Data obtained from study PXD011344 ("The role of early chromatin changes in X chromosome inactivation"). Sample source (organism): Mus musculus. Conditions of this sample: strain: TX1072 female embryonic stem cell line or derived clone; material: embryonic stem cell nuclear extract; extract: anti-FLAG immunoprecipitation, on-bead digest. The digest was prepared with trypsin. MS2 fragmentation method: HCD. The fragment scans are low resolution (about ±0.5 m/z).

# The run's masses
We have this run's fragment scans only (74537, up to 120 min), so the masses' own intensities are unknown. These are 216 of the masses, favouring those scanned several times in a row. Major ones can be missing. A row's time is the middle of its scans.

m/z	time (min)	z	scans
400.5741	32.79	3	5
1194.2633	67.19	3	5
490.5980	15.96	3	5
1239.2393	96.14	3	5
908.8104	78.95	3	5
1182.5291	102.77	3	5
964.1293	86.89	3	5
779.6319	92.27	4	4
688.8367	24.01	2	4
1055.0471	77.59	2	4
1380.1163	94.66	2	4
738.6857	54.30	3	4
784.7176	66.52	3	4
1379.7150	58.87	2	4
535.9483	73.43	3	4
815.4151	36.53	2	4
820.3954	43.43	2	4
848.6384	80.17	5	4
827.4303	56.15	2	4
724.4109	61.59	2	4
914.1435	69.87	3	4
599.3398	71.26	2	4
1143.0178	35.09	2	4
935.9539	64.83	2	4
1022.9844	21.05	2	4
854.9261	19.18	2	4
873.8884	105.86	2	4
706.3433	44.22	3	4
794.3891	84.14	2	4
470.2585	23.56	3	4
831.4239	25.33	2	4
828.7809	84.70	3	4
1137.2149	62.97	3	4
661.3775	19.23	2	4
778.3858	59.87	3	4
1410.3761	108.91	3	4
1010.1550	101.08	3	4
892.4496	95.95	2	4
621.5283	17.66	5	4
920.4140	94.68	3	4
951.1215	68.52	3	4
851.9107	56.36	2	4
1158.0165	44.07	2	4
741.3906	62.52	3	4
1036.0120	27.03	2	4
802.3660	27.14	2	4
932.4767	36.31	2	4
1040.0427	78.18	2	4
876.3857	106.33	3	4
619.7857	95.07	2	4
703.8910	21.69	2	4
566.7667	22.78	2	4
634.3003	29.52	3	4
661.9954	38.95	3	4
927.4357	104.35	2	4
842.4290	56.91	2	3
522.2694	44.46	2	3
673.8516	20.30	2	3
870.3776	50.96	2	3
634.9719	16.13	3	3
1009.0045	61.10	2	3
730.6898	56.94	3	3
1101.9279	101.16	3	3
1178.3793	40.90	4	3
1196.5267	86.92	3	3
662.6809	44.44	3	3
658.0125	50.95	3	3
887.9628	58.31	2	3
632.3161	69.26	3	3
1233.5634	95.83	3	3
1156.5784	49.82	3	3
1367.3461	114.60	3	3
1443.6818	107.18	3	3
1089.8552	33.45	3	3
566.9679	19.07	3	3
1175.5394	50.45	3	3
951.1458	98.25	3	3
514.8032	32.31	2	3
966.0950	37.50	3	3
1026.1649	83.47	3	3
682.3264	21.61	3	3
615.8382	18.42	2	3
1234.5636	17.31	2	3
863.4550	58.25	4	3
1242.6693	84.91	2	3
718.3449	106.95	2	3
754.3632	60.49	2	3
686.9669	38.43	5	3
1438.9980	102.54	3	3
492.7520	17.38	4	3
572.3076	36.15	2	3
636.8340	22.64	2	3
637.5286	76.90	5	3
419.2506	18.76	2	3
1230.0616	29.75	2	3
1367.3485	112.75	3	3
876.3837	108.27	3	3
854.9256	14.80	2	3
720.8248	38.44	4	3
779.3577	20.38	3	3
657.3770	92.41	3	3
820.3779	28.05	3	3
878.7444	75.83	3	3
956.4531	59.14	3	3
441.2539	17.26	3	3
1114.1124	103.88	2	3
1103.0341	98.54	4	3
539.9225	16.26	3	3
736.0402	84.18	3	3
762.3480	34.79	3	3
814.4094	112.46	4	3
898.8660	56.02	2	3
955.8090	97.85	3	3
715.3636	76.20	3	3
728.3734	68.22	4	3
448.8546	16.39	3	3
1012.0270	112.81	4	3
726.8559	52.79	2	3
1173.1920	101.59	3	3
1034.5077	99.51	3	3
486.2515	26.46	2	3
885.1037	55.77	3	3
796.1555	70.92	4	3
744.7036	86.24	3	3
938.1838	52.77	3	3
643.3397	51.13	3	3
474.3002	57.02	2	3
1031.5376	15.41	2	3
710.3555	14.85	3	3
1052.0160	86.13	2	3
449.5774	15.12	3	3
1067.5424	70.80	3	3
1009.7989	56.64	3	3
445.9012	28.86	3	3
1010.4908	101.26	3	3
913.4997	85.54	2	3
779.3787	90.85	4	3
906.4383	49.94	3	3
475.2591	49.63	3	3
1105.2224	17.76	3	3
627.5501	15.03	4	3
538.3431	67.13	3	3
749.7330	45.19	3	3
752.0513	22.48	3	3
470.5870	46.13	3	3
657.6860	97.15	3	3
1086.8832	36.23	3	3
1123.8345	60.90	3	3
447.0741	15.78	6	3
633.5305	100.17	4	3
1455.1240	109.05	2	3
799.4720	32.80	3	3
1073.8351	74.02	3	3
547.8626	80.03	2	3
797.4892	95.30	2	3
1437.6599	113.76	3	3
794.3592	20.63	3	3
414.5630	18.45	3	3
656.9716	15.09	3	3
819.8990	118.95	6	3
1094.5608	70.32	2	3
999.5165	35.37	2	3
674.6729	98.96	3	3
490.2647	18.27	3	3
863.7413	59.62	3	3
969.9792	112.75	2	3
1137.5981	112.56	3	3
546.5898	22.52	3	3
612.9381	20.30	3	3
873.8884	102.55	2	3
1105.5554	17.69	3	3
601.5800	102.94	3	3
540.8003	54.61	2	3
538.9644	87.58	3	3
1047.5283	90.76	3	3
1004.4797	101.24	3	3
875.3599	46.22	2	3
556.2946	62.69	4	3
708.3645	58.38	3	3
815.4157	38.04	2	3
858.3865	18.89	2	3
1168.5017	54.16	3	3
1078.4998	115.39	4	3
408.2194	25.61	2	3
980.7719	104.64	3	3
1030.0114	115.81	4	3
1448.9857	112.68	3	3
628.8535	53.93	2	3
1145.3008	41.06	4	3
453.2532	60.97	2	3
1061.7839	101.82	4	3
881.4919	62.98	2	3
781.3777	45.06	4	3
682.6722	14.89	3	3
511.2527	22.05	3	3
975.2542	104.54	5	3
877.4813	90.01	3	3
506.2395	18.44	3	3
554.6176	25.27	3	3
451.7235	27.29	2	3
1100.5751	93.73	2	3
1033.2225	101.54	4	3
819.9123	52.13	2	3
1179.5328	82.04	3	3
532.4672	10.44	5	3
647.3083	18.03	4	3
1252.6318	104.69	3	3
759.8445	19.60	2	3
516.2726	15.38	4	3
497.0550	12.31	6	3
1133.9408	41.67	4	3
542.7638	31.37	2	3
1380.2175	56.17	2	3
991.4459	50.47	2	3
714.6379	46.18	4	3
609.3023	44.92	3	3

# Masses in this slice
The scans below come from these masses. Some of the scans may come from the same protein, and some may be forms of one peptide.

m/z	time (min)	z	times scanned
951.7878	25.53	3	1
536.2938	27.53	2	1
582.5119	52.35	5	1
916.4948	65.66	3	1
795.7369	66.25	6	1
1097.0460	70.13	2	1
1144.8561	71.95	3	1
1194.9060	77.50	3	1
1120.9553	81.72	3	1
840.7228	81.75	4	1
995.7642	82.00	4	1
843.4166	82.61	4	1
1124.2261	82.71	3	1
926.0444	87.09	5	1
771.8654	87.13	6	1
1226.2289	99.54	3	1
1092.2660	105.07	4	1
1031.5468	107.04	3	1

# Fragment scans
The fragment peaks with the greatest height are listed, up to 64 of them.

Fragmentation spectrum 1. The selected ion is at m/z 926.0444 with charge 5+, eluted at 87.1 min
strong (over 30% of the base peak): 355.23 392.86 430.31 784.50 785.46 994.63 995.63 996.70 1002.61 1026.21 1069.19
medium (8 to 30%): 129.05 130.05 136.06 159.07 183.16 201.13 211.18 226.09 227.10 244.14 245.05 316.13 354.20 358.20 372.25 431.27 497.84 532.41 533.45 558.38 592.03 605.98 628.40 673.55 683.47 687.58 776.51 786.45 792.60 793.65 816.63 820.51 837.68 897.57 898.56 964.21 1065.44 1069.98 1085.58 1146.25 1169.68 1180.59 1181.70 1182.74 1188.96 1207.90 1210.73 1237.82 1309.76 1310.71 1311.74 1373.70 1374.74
Fragment matches:
ion	m/z
Imm-Y	136.06
Imm-W	159.07
b2-H2O+	226.09
b2+	244.14
b3-H2O+	354.20
b3-NH3+	355.23
b3+	372.25
y6++	392.86
y3+	430.31
y3+ iso1	431.27
y8++	497.84
b9++	532.41
y9++	533.45
y4+	558.38
b10++	605.98
b6+	683.47
b11++ or y5+	687.58
y13++	776.51
y6+	784.50
y6+ iso1	785.46
b13++	793.65
b7+	820.51
y7+	897.57
y8+	994.63
y8+ iso1	995.63
b25+++	1002.61
b26+++	1026.21
b27+++	1069.19
y10+	1180.59
y31+++	1207.90
b10+	1210.73
b20++	1237.82
y11+	1309.76
b11+	1373.70
b11+ iso1	1374.74
Candidate sequences:
1. DKQVLVHWGFYPDSYDTWVHSNDVDAEIEDAPIPEKPWK (confident)
From: SWI/SNF complex subunit SMARCC1 (Smarcc1, P97496)

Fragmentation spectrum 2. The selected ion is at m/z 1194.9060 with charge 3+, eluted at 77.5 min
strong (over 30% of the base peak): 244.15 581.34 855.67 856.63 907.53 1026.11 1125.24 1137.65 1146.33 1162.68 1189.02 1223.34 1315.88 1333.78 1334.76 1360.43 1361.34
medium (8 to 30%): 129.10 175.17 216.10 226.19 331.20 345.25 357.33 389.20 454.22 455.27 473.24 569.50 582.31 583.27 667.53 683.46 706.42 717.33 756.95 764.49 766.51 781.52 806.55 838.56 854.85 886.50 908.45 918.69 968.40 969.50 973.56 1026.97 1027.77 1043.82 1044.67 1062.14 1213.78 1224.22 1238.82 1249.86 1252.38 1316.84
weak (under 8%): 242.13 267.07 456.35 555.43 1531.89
Fragment matches:
ion	m/z
y1-H2O+	129.10
b2+	216.10
y2-H2O+	226.19
y2+	244.15
y3+	357.33
b4+	473.24
y5+	555.43
y10++	569.50
y12++ or y6-NH3+	667.53
b6+	717.33
y14++	766.51
b14++	838.56
b16++	968.40
b17++	1026.11
b19++	1125.24
y10+	1137.65
b30+++	1146.33
prec-H2O+++	1189.02
b21++	1223.34
y12+	1333.78
y12+ iso1	1334.76
y14+	1531.89
Candidate sequences:
1. SQKEEDEQEDLTKDMEDPTPVPNIEEVVLPK selected as M+1 (fairly confident)
From: SWI/SNF complex subunit SMARCC1 (Smarcc1, P97496)

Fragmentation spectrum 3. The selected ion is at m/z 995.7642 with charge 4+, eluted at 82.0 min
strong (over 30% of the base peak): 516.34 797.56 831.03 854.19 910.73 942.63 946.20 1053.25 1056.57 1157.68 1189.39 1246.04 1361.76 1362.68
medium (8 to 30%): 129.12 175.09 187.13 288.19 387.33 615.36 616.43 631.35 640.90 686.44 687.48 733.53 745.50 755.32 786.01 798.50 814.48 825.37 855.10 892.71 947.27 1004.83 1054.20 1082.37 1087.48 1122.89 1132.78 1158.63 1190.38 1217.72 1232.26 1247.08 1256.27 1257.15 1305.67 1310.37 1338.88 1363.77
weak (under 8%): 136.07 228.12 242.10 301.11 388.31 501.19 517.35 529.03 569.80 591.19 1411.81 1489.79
Fragment matches:
ion	m/z
y1+ or b2+	175.09
b3-H2O+	228.12
y2+	288.19
y3+	387.33
y4+	516.34
y4+ iso1	517.35
y9++	529.03
y5+	615.36
b18+++	631.35
y6+	686.44
y6+ iso1	687.48
b14++	733.53
y13++	745.50
a8+ or b22+++	755.32
b15++	797.56
y7+	814.48
b24+++	831.03
b16++	854.19
b26+++	892.71
b17++	910.73
y8+	942.63
b18++	946.20
b20++	1053.25
y9+	1056.57
y10+	1157.68
y10+ iso1	1158.63
b23++	1189.39
b24++	1246.04
y12+	1361.76
y12+ iso1	1362.68
b27++	1411.81
y13+	1489.79
Candidate sequences:
1. SSAVEHDGRIQIGDQIIAVDGTNLQGFTNQQAVEVLR selected as M+1 (leaning)
2. SSAVEHDGRIQ(+0.98)IGDQIIAVDGTNLQGFTNQQAVEVLR (doubtful)
From: Multiple PDZ domain protein (Mpdz, Q8VBX6), if the peptide is right

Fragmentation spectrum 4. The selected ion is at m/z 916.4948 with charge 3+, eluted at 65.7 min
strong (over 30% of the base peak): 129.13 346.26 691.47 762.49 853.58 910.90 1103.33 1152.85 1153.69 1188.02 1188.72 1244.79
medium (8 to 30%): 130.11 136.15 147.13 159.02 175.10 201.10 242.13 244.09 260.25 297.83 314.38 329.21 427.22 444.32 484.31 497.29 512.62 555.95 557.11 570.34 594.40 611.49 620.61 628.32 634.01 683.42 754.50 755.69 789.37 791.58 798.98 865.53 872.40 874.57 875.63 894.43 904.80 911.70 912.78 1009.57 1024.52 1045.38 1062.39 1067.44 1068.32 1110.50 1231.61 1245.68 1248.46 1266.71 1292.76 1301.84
Fragment matches:
ion	m/z
a1+ or y1-H2O+	129.13
y1+	147.13
y2+	260.25
b3+	329.21
y4+	444.32
b9++	484.31
y10++	555.95
b5+	570.34
y17+++	594.40
b12++	620.61
y12++	634.01
b6+	683.42
b7+	754.50
b8+	853.58
y8+	872.40
prec-H2O+++	910.90
y9+	1009.57
b10+	1024.52
b20++	1067.44
b21++	1103.33
b22++	1152.85
b23++	1188.02
b24++	1244.79
y12+	1266.71
Candidate sequences:
1. RGDQIIAVNGQSLEGVTHEEAVAILK (confident)
From: Multiple PDZ domain protein (Mpdz, Q8VBX6)

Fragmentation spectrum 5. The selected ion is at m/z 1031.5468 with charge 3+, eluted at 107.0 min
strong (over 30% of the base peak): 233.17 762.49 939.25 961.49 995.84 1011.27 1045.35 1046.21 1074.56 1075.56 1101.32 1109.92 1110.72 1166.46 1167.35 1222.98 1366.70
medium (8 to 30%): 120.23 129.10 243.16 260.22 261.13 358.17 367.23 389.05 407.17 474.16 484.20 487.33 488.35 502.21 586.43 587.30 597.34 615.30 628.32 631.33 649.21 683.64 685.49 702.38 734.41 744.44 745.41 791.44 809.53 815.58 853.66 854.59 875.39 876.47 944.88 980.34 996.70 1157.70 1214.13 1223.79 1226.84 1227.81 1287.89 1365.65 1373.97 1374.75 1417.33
Fragment matches:
ion	m/z
Imm-F	120.23
y1-H2O+	129.10
a2+	233.17
b2-H2O+ or y2-NH3+	243.16
y2+	260.22
b2+	261.13
y4+	487.33
b5-H2O+	502.21
y5+	586.43
b6-H2O+	631.33
b6+	649.21
y12++	683.64
y6+	685.49
b7-H2O+	744.44
b7+	762.49
y22+++	815.58
y15++	853.66
b8+	875.39
y18++	995.84
y19++	1045.35
y20++	1109.92
y21++	1166.46
y22++	1222.98
y12+	1365.65
Candidate sequences:
1. LFSGDELLEVNGINLLGENHQDVVNILK (fairly confident)
From: Multiple PDZ domain protein (Mpdz, Q8VBX6)

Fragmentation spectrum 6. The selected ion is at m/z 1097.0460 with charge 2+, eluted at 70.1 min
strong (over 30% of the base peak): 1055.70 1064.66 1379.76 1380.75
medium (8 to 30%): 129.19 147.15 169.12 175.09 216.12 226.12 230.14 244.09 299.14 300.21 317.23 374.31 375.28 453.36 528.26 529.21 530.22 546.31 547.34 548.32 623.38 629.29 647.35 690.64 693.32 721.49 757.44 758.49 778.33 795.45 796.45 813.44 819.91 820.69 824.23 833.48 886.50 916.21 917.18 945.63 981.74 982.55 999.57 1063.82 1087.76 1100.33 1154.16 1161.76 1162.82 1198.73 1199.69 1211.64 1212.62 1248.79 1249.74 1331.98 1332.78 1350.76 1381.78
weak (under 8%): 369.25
Fragment matches:
ion	m/z
y1+	175.09
b2+	230.14
b3-H2O+	299.14
b3-NH3+	300.21
b3+	317.23
b5-H2O+	528.26
b5-NH3+	529.21
b5+	546.31
y5+	547.34
y13++	690.64
y7+	757.44
y7+ iso1	758.49
b8-H2O+	795.45
b8-NH3+	796.45
b8+	813.44
y16++	824.23
y8+	886.50
y9+	999.57
prec-H2O++	1087.76
y11+	1211.64
y11+ iso1	1212.62
y13+	1379.76
y13+ iso1	1380.75
Candidate sequences:
1. DNSQTPAVPAPDLEPIPSTSR selected as M+1 (confident)
From: Multiple PDZ domain protein (Mpdz, Q8VBX6)

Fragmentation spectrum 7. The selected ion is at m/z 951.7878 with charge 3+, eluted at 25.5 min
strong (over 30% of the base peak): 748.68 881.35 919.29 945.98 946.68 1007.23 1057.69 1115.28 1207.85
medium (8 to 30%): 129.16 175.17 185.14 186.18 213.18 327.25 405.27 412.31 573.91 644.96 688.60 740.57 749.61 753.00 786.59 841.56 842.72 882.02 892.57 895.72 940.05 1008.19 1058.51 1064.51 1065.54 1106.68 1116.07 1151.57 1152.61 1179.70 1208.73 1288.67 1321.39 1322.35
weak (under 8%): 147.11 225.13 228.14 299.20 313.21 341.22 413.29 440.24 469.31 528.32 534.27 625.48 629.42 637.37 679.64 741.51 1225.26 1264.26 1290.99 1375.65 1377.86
Fragment matches:
ion	m/z
y1+	175.17
a2+	185.14
b2+	213.18
a4+	299.20
b7++	313.21
b4+	327.25
y3+	405.27
a5+ or b9-H2O++	412.31
b5+	440.24
a6+	469.31
y4+	534.27
b7+	625.48
y5-H2O+	629.42
y12++	644.96
y13++	688.60
b8+	740.57
b8+ iso1	741.51
y6+	748.68
y6+ iso1	749.61
y14++	753.00
y22+++	786.59
b9+	841.56
y26+++	881.35
y8+	892.57
b18++	895.72
prec-H2O+++	945.98
y19++	1007.23
y20++	1057.69
y10+	1064.51
y10+ iso1	1065.54
y21++	1115.28
y11+	1151.57
y11+ iso1	1152.61
y23++	1207.85
b25++	1225.26
y24++	1264.26
y12+	1288.67
y26++	1321.39
y13+	1375.65
y27++	1377.86
Candidate sequences:
1. VLGGLGKDTPPQGEESHSGDGSTLETER (confident)
From: Condensin complex subunit 2 (Ncaph, Q8C156)

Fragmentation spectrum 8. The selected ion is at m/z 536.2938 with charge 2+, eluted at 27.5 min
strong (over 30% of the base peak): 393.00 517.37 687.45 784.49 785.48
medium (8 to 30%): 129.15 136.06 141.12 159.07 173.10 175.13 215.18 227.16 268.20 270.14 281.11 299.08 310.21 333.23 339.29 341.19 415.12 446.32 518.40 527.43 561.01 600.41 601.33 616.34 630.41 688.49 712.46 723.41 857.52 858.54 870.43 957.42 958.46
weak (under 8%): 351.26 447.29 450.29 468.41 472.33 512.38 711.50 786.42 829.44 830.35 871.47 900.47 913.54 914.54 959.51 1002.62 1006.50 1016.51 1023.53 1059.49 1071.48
Fragment matches:
ion	m/z
b2-H2O+	141.12
b2+	159.07
y1+	175.13
b3-H2O+	270.14
y3+	333.23
y8++	393.00
y4+	446.32
y4+ iso1	447.29
y5+	517.37
y5+ iso1	518.40
prec-H2O++	527.43
y6+	630.41
y7+	687.45
y7+ iso1	688.49
a8+	711.50
y8+	784.49
y8+ iso1	785.48
y9+	913.54
y9+ iso1	914.54
Candidate sequences:
1. GTEPGLALSAR (confident)
From: Axin-2 (Axin2, O88566)

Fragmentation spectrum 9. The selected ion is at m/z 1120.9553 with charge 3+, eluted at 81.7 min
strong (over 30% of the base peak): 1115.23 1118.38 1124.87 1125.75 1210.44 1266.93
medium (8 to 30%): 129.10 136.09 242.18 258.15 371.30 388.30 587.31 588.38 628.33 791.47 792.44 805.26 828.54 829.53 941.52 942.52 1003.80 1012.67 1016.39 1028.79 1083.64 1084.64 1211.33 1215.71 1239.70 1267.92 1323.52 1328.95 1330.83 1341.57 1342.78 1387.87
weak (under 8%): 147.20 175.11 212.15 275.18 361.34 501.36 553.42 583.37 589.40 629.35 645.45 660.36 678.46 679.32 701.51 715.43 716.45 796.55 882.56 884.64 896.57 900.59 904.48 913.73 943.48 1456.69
Fragment matches:
ion	m/z
y1-H2O+	129.10
y1+	147.20
b2+	242.18
y2-NH3+	258.15
y2+	275.18
b3+	371.30
y3+	388.30
y4+	501.36
y10++	583.37
b5+	587.31
y5+	588.38
y5+ iso1	589.40
y6+	701.51
b6+	715.43
y14++	805.26
b7+	828.54
b7+ iso1	829.53
y8+	900.59
b8+	941.52
b8+ iso1	942.52
b9+	1012.67
y9+	1028.79
y20++	1118.38
y22++	1210.44
b11+	1239.70
y11+ or y23++	1266.93
y24++	1323.52
Candidate sequences:
1. LKETDQILAINGQVLDQTITHQQAISILQK selected as M+1 (tentative)
2. LKETDQILAINGQVLDQ(+0.98)TITHQQAISILQK (doubtful)
3. LKETDQILAINGQ(+0.98)VLDQTITHQQAISILQK (doubtful)
From: Multiple PDZ domain protein (Mpdz, Q8VBX6), if the peptide is right

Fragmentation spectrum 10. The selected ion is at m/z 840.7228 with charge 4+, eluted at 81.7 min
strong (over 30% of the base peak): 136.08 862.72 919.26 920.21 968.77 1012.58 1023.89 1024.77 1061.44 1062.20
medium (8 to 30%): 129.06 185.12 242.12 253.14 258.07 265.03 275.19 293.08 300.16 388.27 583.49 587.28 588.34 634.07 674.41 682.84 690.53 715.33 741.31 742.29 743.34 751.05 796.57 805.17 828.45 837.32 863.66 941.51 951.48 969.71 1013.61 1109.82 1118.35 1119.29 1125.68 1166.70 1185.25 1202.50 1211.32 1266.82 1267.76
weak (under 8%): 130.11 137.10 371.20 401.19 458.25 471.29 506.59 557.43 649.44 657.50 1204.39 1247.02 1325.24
Fragment matches:
ion	m/z
y1-H2O+ or y2-H2O++	129.06
b2+	242.12
y2-NH3+	258.07
y2+	275.19
y3+	388.27
b8++	471.29
y10++	583.49
b5+	587.28
y5+	588.34
y11++	634.07
y12++	690.53
b6+	715.33
y14++	805.17
b7+	828.45
y15++	862.72
y16++	919.26
b8+	941.51
y17++	968.77
b9+	1012.58
b9+ iso1	1013.61
y19++	1061.44
y20++	1118.35
b10+	1125.68
b21++	1166.70
y11+ or y23++	1266.82
Candidate sequences:
1. LKETDQILAINGQVLDQTITHQQAISILQK (confident)
From: Multiple PDZ domain protein (Mpdz, Q8VBX6)

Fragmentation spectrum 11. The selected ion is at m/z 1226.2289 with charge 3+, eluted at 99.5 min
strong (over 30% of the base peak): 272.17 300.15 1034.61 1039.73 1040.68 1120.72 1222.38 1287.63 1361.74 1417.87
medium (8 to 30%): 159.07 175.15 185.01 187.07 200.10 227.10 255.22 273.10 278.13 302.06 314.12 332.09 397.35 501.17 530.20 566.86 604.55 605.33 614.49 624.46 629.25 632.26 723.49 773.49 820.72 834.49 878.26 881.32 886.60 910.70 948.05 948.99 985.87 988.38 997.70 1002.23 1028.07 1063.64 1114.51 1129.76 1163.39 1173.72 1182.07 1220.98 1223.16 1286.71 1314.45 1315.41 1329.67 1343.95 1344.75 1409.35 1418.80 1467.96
Fragment matches:
ion	m/z
Imm-W	159.07
y1+	175.15
a2+	272.17
b2+	300.15
y9++	566.86
y5+	605.33
y10++	624.46
b5+	629.25
y17++	1063.64
y9-H2O+	1114.51
y19++	1222.38
y20++	1286.71
y11-NH3+	1329.67
y21++	1343.95
Candidate sequences:
1. WILDTDVFNEWMNEEDYEVDENRKPVSFR selected as M+1 (tentative)
2. WILDTDVFN(+0.98)EWMNEEDYEVDENRKPVSFR (doubtful)
3. WILDTDVFNEWMNEEDYEVDEN(+0.98)RKPVSFR (doubtful)
4. WILDTDVFNEWMN(+0.98)EEDYEVDENRKPVSFR (doubtful)
From: SWI/SNF complex subunit SMARCC1 (Smarcc1, P97496), if the peptide is right

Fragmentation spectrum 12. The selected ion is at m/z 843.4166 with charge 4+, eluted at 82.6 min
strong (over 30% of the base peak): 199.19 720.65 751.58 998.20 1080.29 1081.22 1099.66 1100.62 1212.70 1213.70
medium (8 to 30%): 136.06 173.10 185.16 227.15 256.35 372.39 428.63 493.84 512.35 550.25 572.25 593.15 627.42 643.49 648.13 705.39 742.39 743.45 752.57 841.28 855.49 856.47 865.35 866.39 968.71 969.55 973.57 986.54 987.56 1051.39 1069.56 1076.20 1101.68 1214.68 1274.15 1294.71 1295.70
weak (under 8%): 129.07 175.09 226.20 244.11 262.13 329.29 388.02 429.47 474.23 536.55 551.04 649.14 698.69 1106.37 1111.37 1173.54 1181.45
Fragment matches:
ion	m/z
Imm-Y	136.06
b2+	173.10
y1+	175.09
b3-H2O+	226.20
b3+	244.11
y2+	262.13
b10++	493.84
y4+	512.35
b11++ or b6-H2O+	550.25
y5+	627.42
y11++	648.13
b7+	705.39
y19+++	720.65
y6+	742.39
y7+	855.49
b10-NH3+	969.55
b10+	986.54
y9+	1069.56
y19++	1080.29
b11+	1099.66
b11+ iso1	1100.62
b12+	1212.70
b12+ iso1	1213.70
y11+	1294.71
y11+ iso1	1295.70
Candidate sequences:
1. DGAPVQHPLALLPSGSYEEDPQTILDDHLSR (confident)
From: Axin-2 (Axin2, O88566)

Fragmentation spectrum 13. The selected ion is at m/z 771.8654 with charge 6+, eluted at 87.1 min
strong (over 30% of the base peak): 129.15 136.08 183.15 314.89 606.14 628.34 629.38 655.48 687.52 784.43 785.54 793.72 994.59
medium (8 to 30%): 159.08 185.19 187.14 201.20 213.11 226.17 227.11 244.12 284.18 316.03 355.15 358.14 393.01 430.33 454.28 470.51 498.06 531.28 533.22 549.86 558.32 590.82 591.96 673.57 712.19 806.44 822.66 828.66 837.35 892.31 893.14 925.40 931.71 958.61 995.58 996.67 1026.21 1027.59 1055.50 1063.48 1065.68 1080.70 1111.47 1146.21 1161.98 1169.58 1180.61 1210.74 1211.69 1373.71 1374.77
Same neutral mass as scan 1, at another charge and at about the same time. Shared peaks include that scan's b13++, y3+, y4+, y6+, y6++, y8+, y8++ and y10+.
Fragment matches:
ion	m/z
y1-H2O+	129.15
Imm-Y	136.08
Imm-W	159.08
b2-H2O+	226.17
b2-NH3+	227.11
b2+	244.12
b3-NH3+	355.15
y6++	393.01
y3+	430.33
b4-NH3+	454.28
y8++	498.06
y4+	558.32
y10++	590.82
b10++	606.14
y11++	655.48
y5+ or b11++	687.52
y6+	784.43
y6+ iso1	785.54
b13++	793.72
y8+	994.59
y8+ iso1	995.58
b9+	1063.48
y9+	1065.68
y10+	1180.61
b10+	1210.74
b10+ iso1	1211.69
b11+	1373.71
b11+ iso1	1374.77
Candidate sequences:
1. DKQVLVHWGFYPDSYDTWVHSNDVDAEIEDAPIPEKPWK (fairly confident)
From: SWI/SNF complex subunit SMARCC1 (Smarcc1, P97496)

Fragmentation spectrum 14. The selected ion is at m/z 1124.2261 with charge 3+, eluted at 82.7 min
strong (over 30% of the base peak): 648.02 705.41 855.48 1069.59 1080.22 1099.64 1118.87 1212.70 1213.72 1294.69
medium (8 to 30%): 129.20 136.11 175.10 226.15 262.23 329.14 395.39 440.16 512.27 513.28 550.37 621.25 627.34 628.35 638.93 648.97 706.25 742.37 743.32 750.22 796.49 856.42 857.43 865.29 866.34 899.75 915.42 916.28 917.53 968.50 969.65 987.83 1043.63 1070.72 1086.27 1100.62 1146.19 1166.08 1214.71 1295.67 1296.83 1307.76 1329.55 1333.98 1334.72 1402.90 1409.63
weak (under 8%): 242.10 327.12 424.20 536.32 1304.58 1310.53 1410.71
Same neutral mass as scan 12, at another charge and at about the same time. Shared peaks include that scan's y4+, y5+, y6+, y7+, y9+, y11+, y11++ and y19++.
Fragment matches:
ion	m/z
Imm-Y	136.11
y1+	175.10
b3-H2O+	226.15
y2+	262.23
b5+	440.16
y4+	512.27
b11++ or b6-H2O+	550.37
y5+	627.34
y11++	648.02
b7+ or y12++	705.41
y6+	742.37
y6+ iso1	743.32
y7+	855.48
y7+ iso1	856.42
b9+	915.42
y8+	968.50
y9+	1069.59
y9+ iso1	1070.72
y19++	1080.22
b11+	1099.64
b11+ iso1	1100.62
b12+	1212.70
b12+ iso1	1213.72
y11+	1294.69
y11+ iso1	1295.67
y24++	1333.98
y12+	1409.63
y12+ iso1	1410.71
Candidate sequences:
1. DGAPVQHPLALLPSGSYEEDPQTILDDHLSR (confident)
From: Axin-2 (Axin2, O88566)

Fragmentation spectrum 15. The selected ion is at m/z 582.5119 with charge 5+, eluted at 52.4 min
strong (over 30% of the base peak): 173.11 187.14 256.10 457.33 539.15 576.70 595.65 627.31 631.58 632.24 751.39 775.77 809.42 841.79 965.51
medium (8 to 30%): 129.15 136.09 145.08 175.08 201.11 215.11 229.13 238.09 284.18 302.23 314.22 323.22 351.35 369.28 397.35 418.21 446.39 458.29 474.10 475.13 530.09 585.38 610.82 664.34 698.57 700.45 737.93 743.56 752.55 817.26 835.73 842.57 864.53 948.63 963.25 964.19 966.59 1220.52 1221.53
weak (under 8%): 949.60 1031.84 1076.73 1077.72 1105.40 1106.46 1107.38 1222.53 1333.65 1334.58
Fragment matches:
ion	m/z
Imm-Y	136.09
a2+	145.08
b2+	173.11
y1+	175.08
y4++	229.13
b3-H2O+	256.10
b4-H2O+	369.28
y7++	418.21
y4+	457.33
y4+ iso1	458.29
y9++ or y14-H2O+++	539.15
y5+ or b6+	585.38
y10++	595.65
y6+	698.57
b7+	700.45
b13-H2O++ or b19+++	737.93
y19+++ or b20+++	775.77
y20+++	809.42
y14++	817.26
y21+++	841.79
y8+	948.63
y8+ iso1	949.60
y16++	963.25
y17++	1031.84
y9+	1076.73
y9+ iso1	1077.72
y18++	1105.40
b19++	1106.46
Candidate sequences:
1. ATTLPTDFHYETDNLIQLHLKPGKR (confident)
From: Condensin complex subunit 2 (Ncaph, Q8C156)

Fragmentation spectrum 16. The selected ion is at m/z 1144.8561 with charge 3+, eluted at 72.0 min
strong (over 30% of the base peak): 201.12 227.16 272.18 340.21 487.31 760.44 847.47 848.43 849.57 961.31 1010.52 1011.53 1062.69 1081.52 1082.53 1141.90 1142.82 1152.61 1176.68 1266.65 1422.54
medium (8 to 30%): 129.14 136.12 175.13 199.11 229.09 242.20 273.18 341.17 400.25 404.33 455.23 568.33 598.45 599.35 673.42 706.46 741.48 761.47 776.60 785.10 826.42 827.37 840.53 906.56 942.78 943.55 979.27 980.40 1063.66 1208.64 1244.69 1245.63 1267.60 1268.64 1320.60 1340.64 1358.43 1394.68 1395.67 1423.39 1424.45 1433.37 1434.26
Fragment matches:
ion	m/z
Imm-Y	136.12
y1+	175.13
a2+	201.12
b2+	229.09
y2+	272.18
y3+	400.25
b4+	455.23
y4+	487.31
b5+	568.33
y5+	673.42
y6+	760.44
y6+ iso1	761.47
y7+	847.47
y7+ iso1	848.43
y8+	1010.52
y8+ iso1	1011.53
y9+	1081.52
y9+ iso1	1082.53
y10+	1152.61
b21++	1176.68
b10+	1208.64
y11+	1266.65
y11+ iso1	1267.60
y12+ or b12+	1394.68
y25++	1433.37
Candidate sequences:
1. DIPELPEREEGEGEESELQNAAYSSWSQPR (confident)
From: Multiple PDZ domain protein (Mpdz, Q8VBX6)

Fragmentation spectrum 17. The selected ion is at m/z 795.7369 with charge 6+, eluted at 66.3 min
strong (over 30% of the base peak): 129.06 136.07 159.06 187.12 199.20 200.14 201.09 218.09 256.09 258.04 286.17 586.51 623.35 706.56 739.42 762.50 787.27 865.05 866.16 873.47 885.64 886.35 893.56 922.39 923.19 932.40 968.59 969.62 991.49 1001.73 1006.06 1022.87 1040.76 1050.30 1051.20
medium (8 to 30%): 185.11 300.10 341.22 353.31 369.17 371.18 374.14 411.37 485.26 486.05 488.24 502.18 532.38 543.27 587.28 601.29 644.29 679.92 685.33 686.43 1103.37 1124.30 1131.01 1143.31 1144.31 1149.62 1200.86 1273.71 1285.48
Fragment matches: none made
Candidate sequences: unidentified

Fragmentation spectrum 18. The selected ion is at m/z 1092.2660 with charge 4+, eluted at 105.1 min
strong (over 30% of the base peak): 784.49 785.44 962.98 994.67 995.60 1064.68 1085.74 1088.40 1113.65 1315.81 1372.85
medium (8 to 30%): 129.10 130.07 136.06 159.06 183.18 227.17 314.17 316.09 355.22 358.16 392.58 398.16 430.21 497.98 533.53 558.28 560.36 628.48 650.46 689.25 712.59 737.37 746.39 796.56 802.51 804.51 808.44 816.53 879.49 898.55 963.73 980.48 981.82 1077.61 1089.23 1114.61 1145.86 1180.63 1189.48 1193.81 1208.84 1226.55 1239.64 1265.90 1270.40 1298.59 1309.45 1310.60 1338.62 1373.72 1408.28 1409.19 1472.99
Against scan 13, this peptide measures about 260.11 Da lighter. The peaks in common include scan 13's y3+, y4+, y6+, y8+, y8++ and y10+. Moved by the same mass: scan 13's b11+ to 1113.65 (b9+ here).
Fragment matches:
ion	m/z
y1-H2O+	129.10
Imm-Y	136.06
Imm-W	159.06
a2+	183.18
y2-NH3+	316.09
y3+	430.21
y8++	497.98
y9++	533.53
y4+	558.28
b5+	560.36
b6+	746.39
y6+	784.49
y6+ iso1	785.44
y7-H2O+	879.49
y8+	994.67
b9+	1113.65
b9+ iso1	1114.61
y20++	1145.86
y10+	1180.63
b21++	1265.90
y11+ or y33-H2O+++	1309.45
y23++	1338.62
b23++	1372.85
b24++	1408.28
b25++	1472.99
Candidate sequences:
1. (-17.03)-QVLVHWGFYPDSYDTWVHSNDVDAEIEDAPIPEKPWK (confident)
From: SWI/SNF complex subunit SMARCC1 (Smarcc1, P97496)

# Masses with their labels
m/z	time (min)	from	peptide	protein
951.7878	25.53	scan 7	VLGGLGKDTPPQGEESHSGDGSTLETER	Ncaph
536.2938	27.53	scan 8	GTEPGLALSAR	Axin2
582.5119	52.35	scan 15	ATTLPTDFHYETDNLIQLHLKPGKR	Ncaph
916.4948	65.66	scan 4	RGDQIIAVNGQSLEGVTHEEAVAILK	Mpdz
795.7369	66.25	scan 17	unknown	-
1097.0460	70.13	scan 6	DNSQTPAVPAPDLEPIPSTSR selected as M+1	Mpdz
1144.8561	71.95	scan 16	DIPELPEREEGEGEESELQNAAYSSWSQPR	Mpdz
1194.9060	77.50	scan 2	SQKEEDEQEDLTKDMEDPTPVPNIEEVVLPK selected as M+1	Smarcc1
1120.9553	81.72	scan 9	LKETDQILAINGQVLDQTITHQQAISILQK selected as M+1 (uncertain)	Mpdz, if the peptide is right
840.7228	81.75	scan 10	LKETDQILAINGQVLDQTITHQQAISILQK	Mpdz
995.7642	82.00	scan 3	SSAVEHDGRIQIGDQIIAVDGTNLQGFTNQQAVEVLR selected as M+1 (uncertain)	Mpdz, if the peptide is right
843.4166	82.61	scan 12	DGAPVQHPLALLPSGSYEEDPQTILDDHLSR	Axin2
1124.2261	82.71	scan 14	DGAPVQHPLALLPSGSYEEDPQTILDDHLSR	Axin2
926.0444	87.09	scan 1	DKQVLVHWGFYPDSYDTWVHSNDVDAEIEDAPIPEKPWK	Smarcc1
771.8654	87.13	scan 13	DKQVLVHWGFYPDSYDTWVHSNDVDAEIEDAPIPEKPWK	Smarcc1
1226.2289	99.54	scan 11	WILDTDVFNEWMNEEDYEVDENRKPVSFR selected as M+1 (uncertain)	Smarcc1, if the peptide is right
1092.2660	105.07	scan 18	(-17.03)-QVLVHWGFYPDSYDTWVHSNDVDAEIEDAPIPEKPWK	Smarcc1
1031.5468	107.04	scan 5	LFSGDELLEVNGINLLGENHQDVVNILK	Mpdz

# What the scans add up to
- Scans 1, 2, 13 and 18: 3 peptides of SWI/SNF complex subunit SMARCC1 (Smarcc1, P97496). These scans cover residues 225-263 and 356-386 of its 1104 residues. Scan 11 may belong here too.
- Scans 4, 5, 6, 10 and 16: 5 peptides of Multiple PDZ domain protein (Mpdz, Q8VBX6). These scans cover residues 183-212, 586-613, 1109-1138, 1571-1591 and 2018-2043 of its 2055 residues. Scans 3 and 9 may belong here too.
- Scans 7 and 15: 2 peptides of Condensin complex subunit 2 (Ncaph, Q8C156). These scans cover residues 174-201 and 498-522 of its 731 residues.
- Scans 8, 12 and 14: 2 peptides of Axin-2 (Axin2, O88566). These scans cover residues 415-445 and 583-593 of its 840 residues.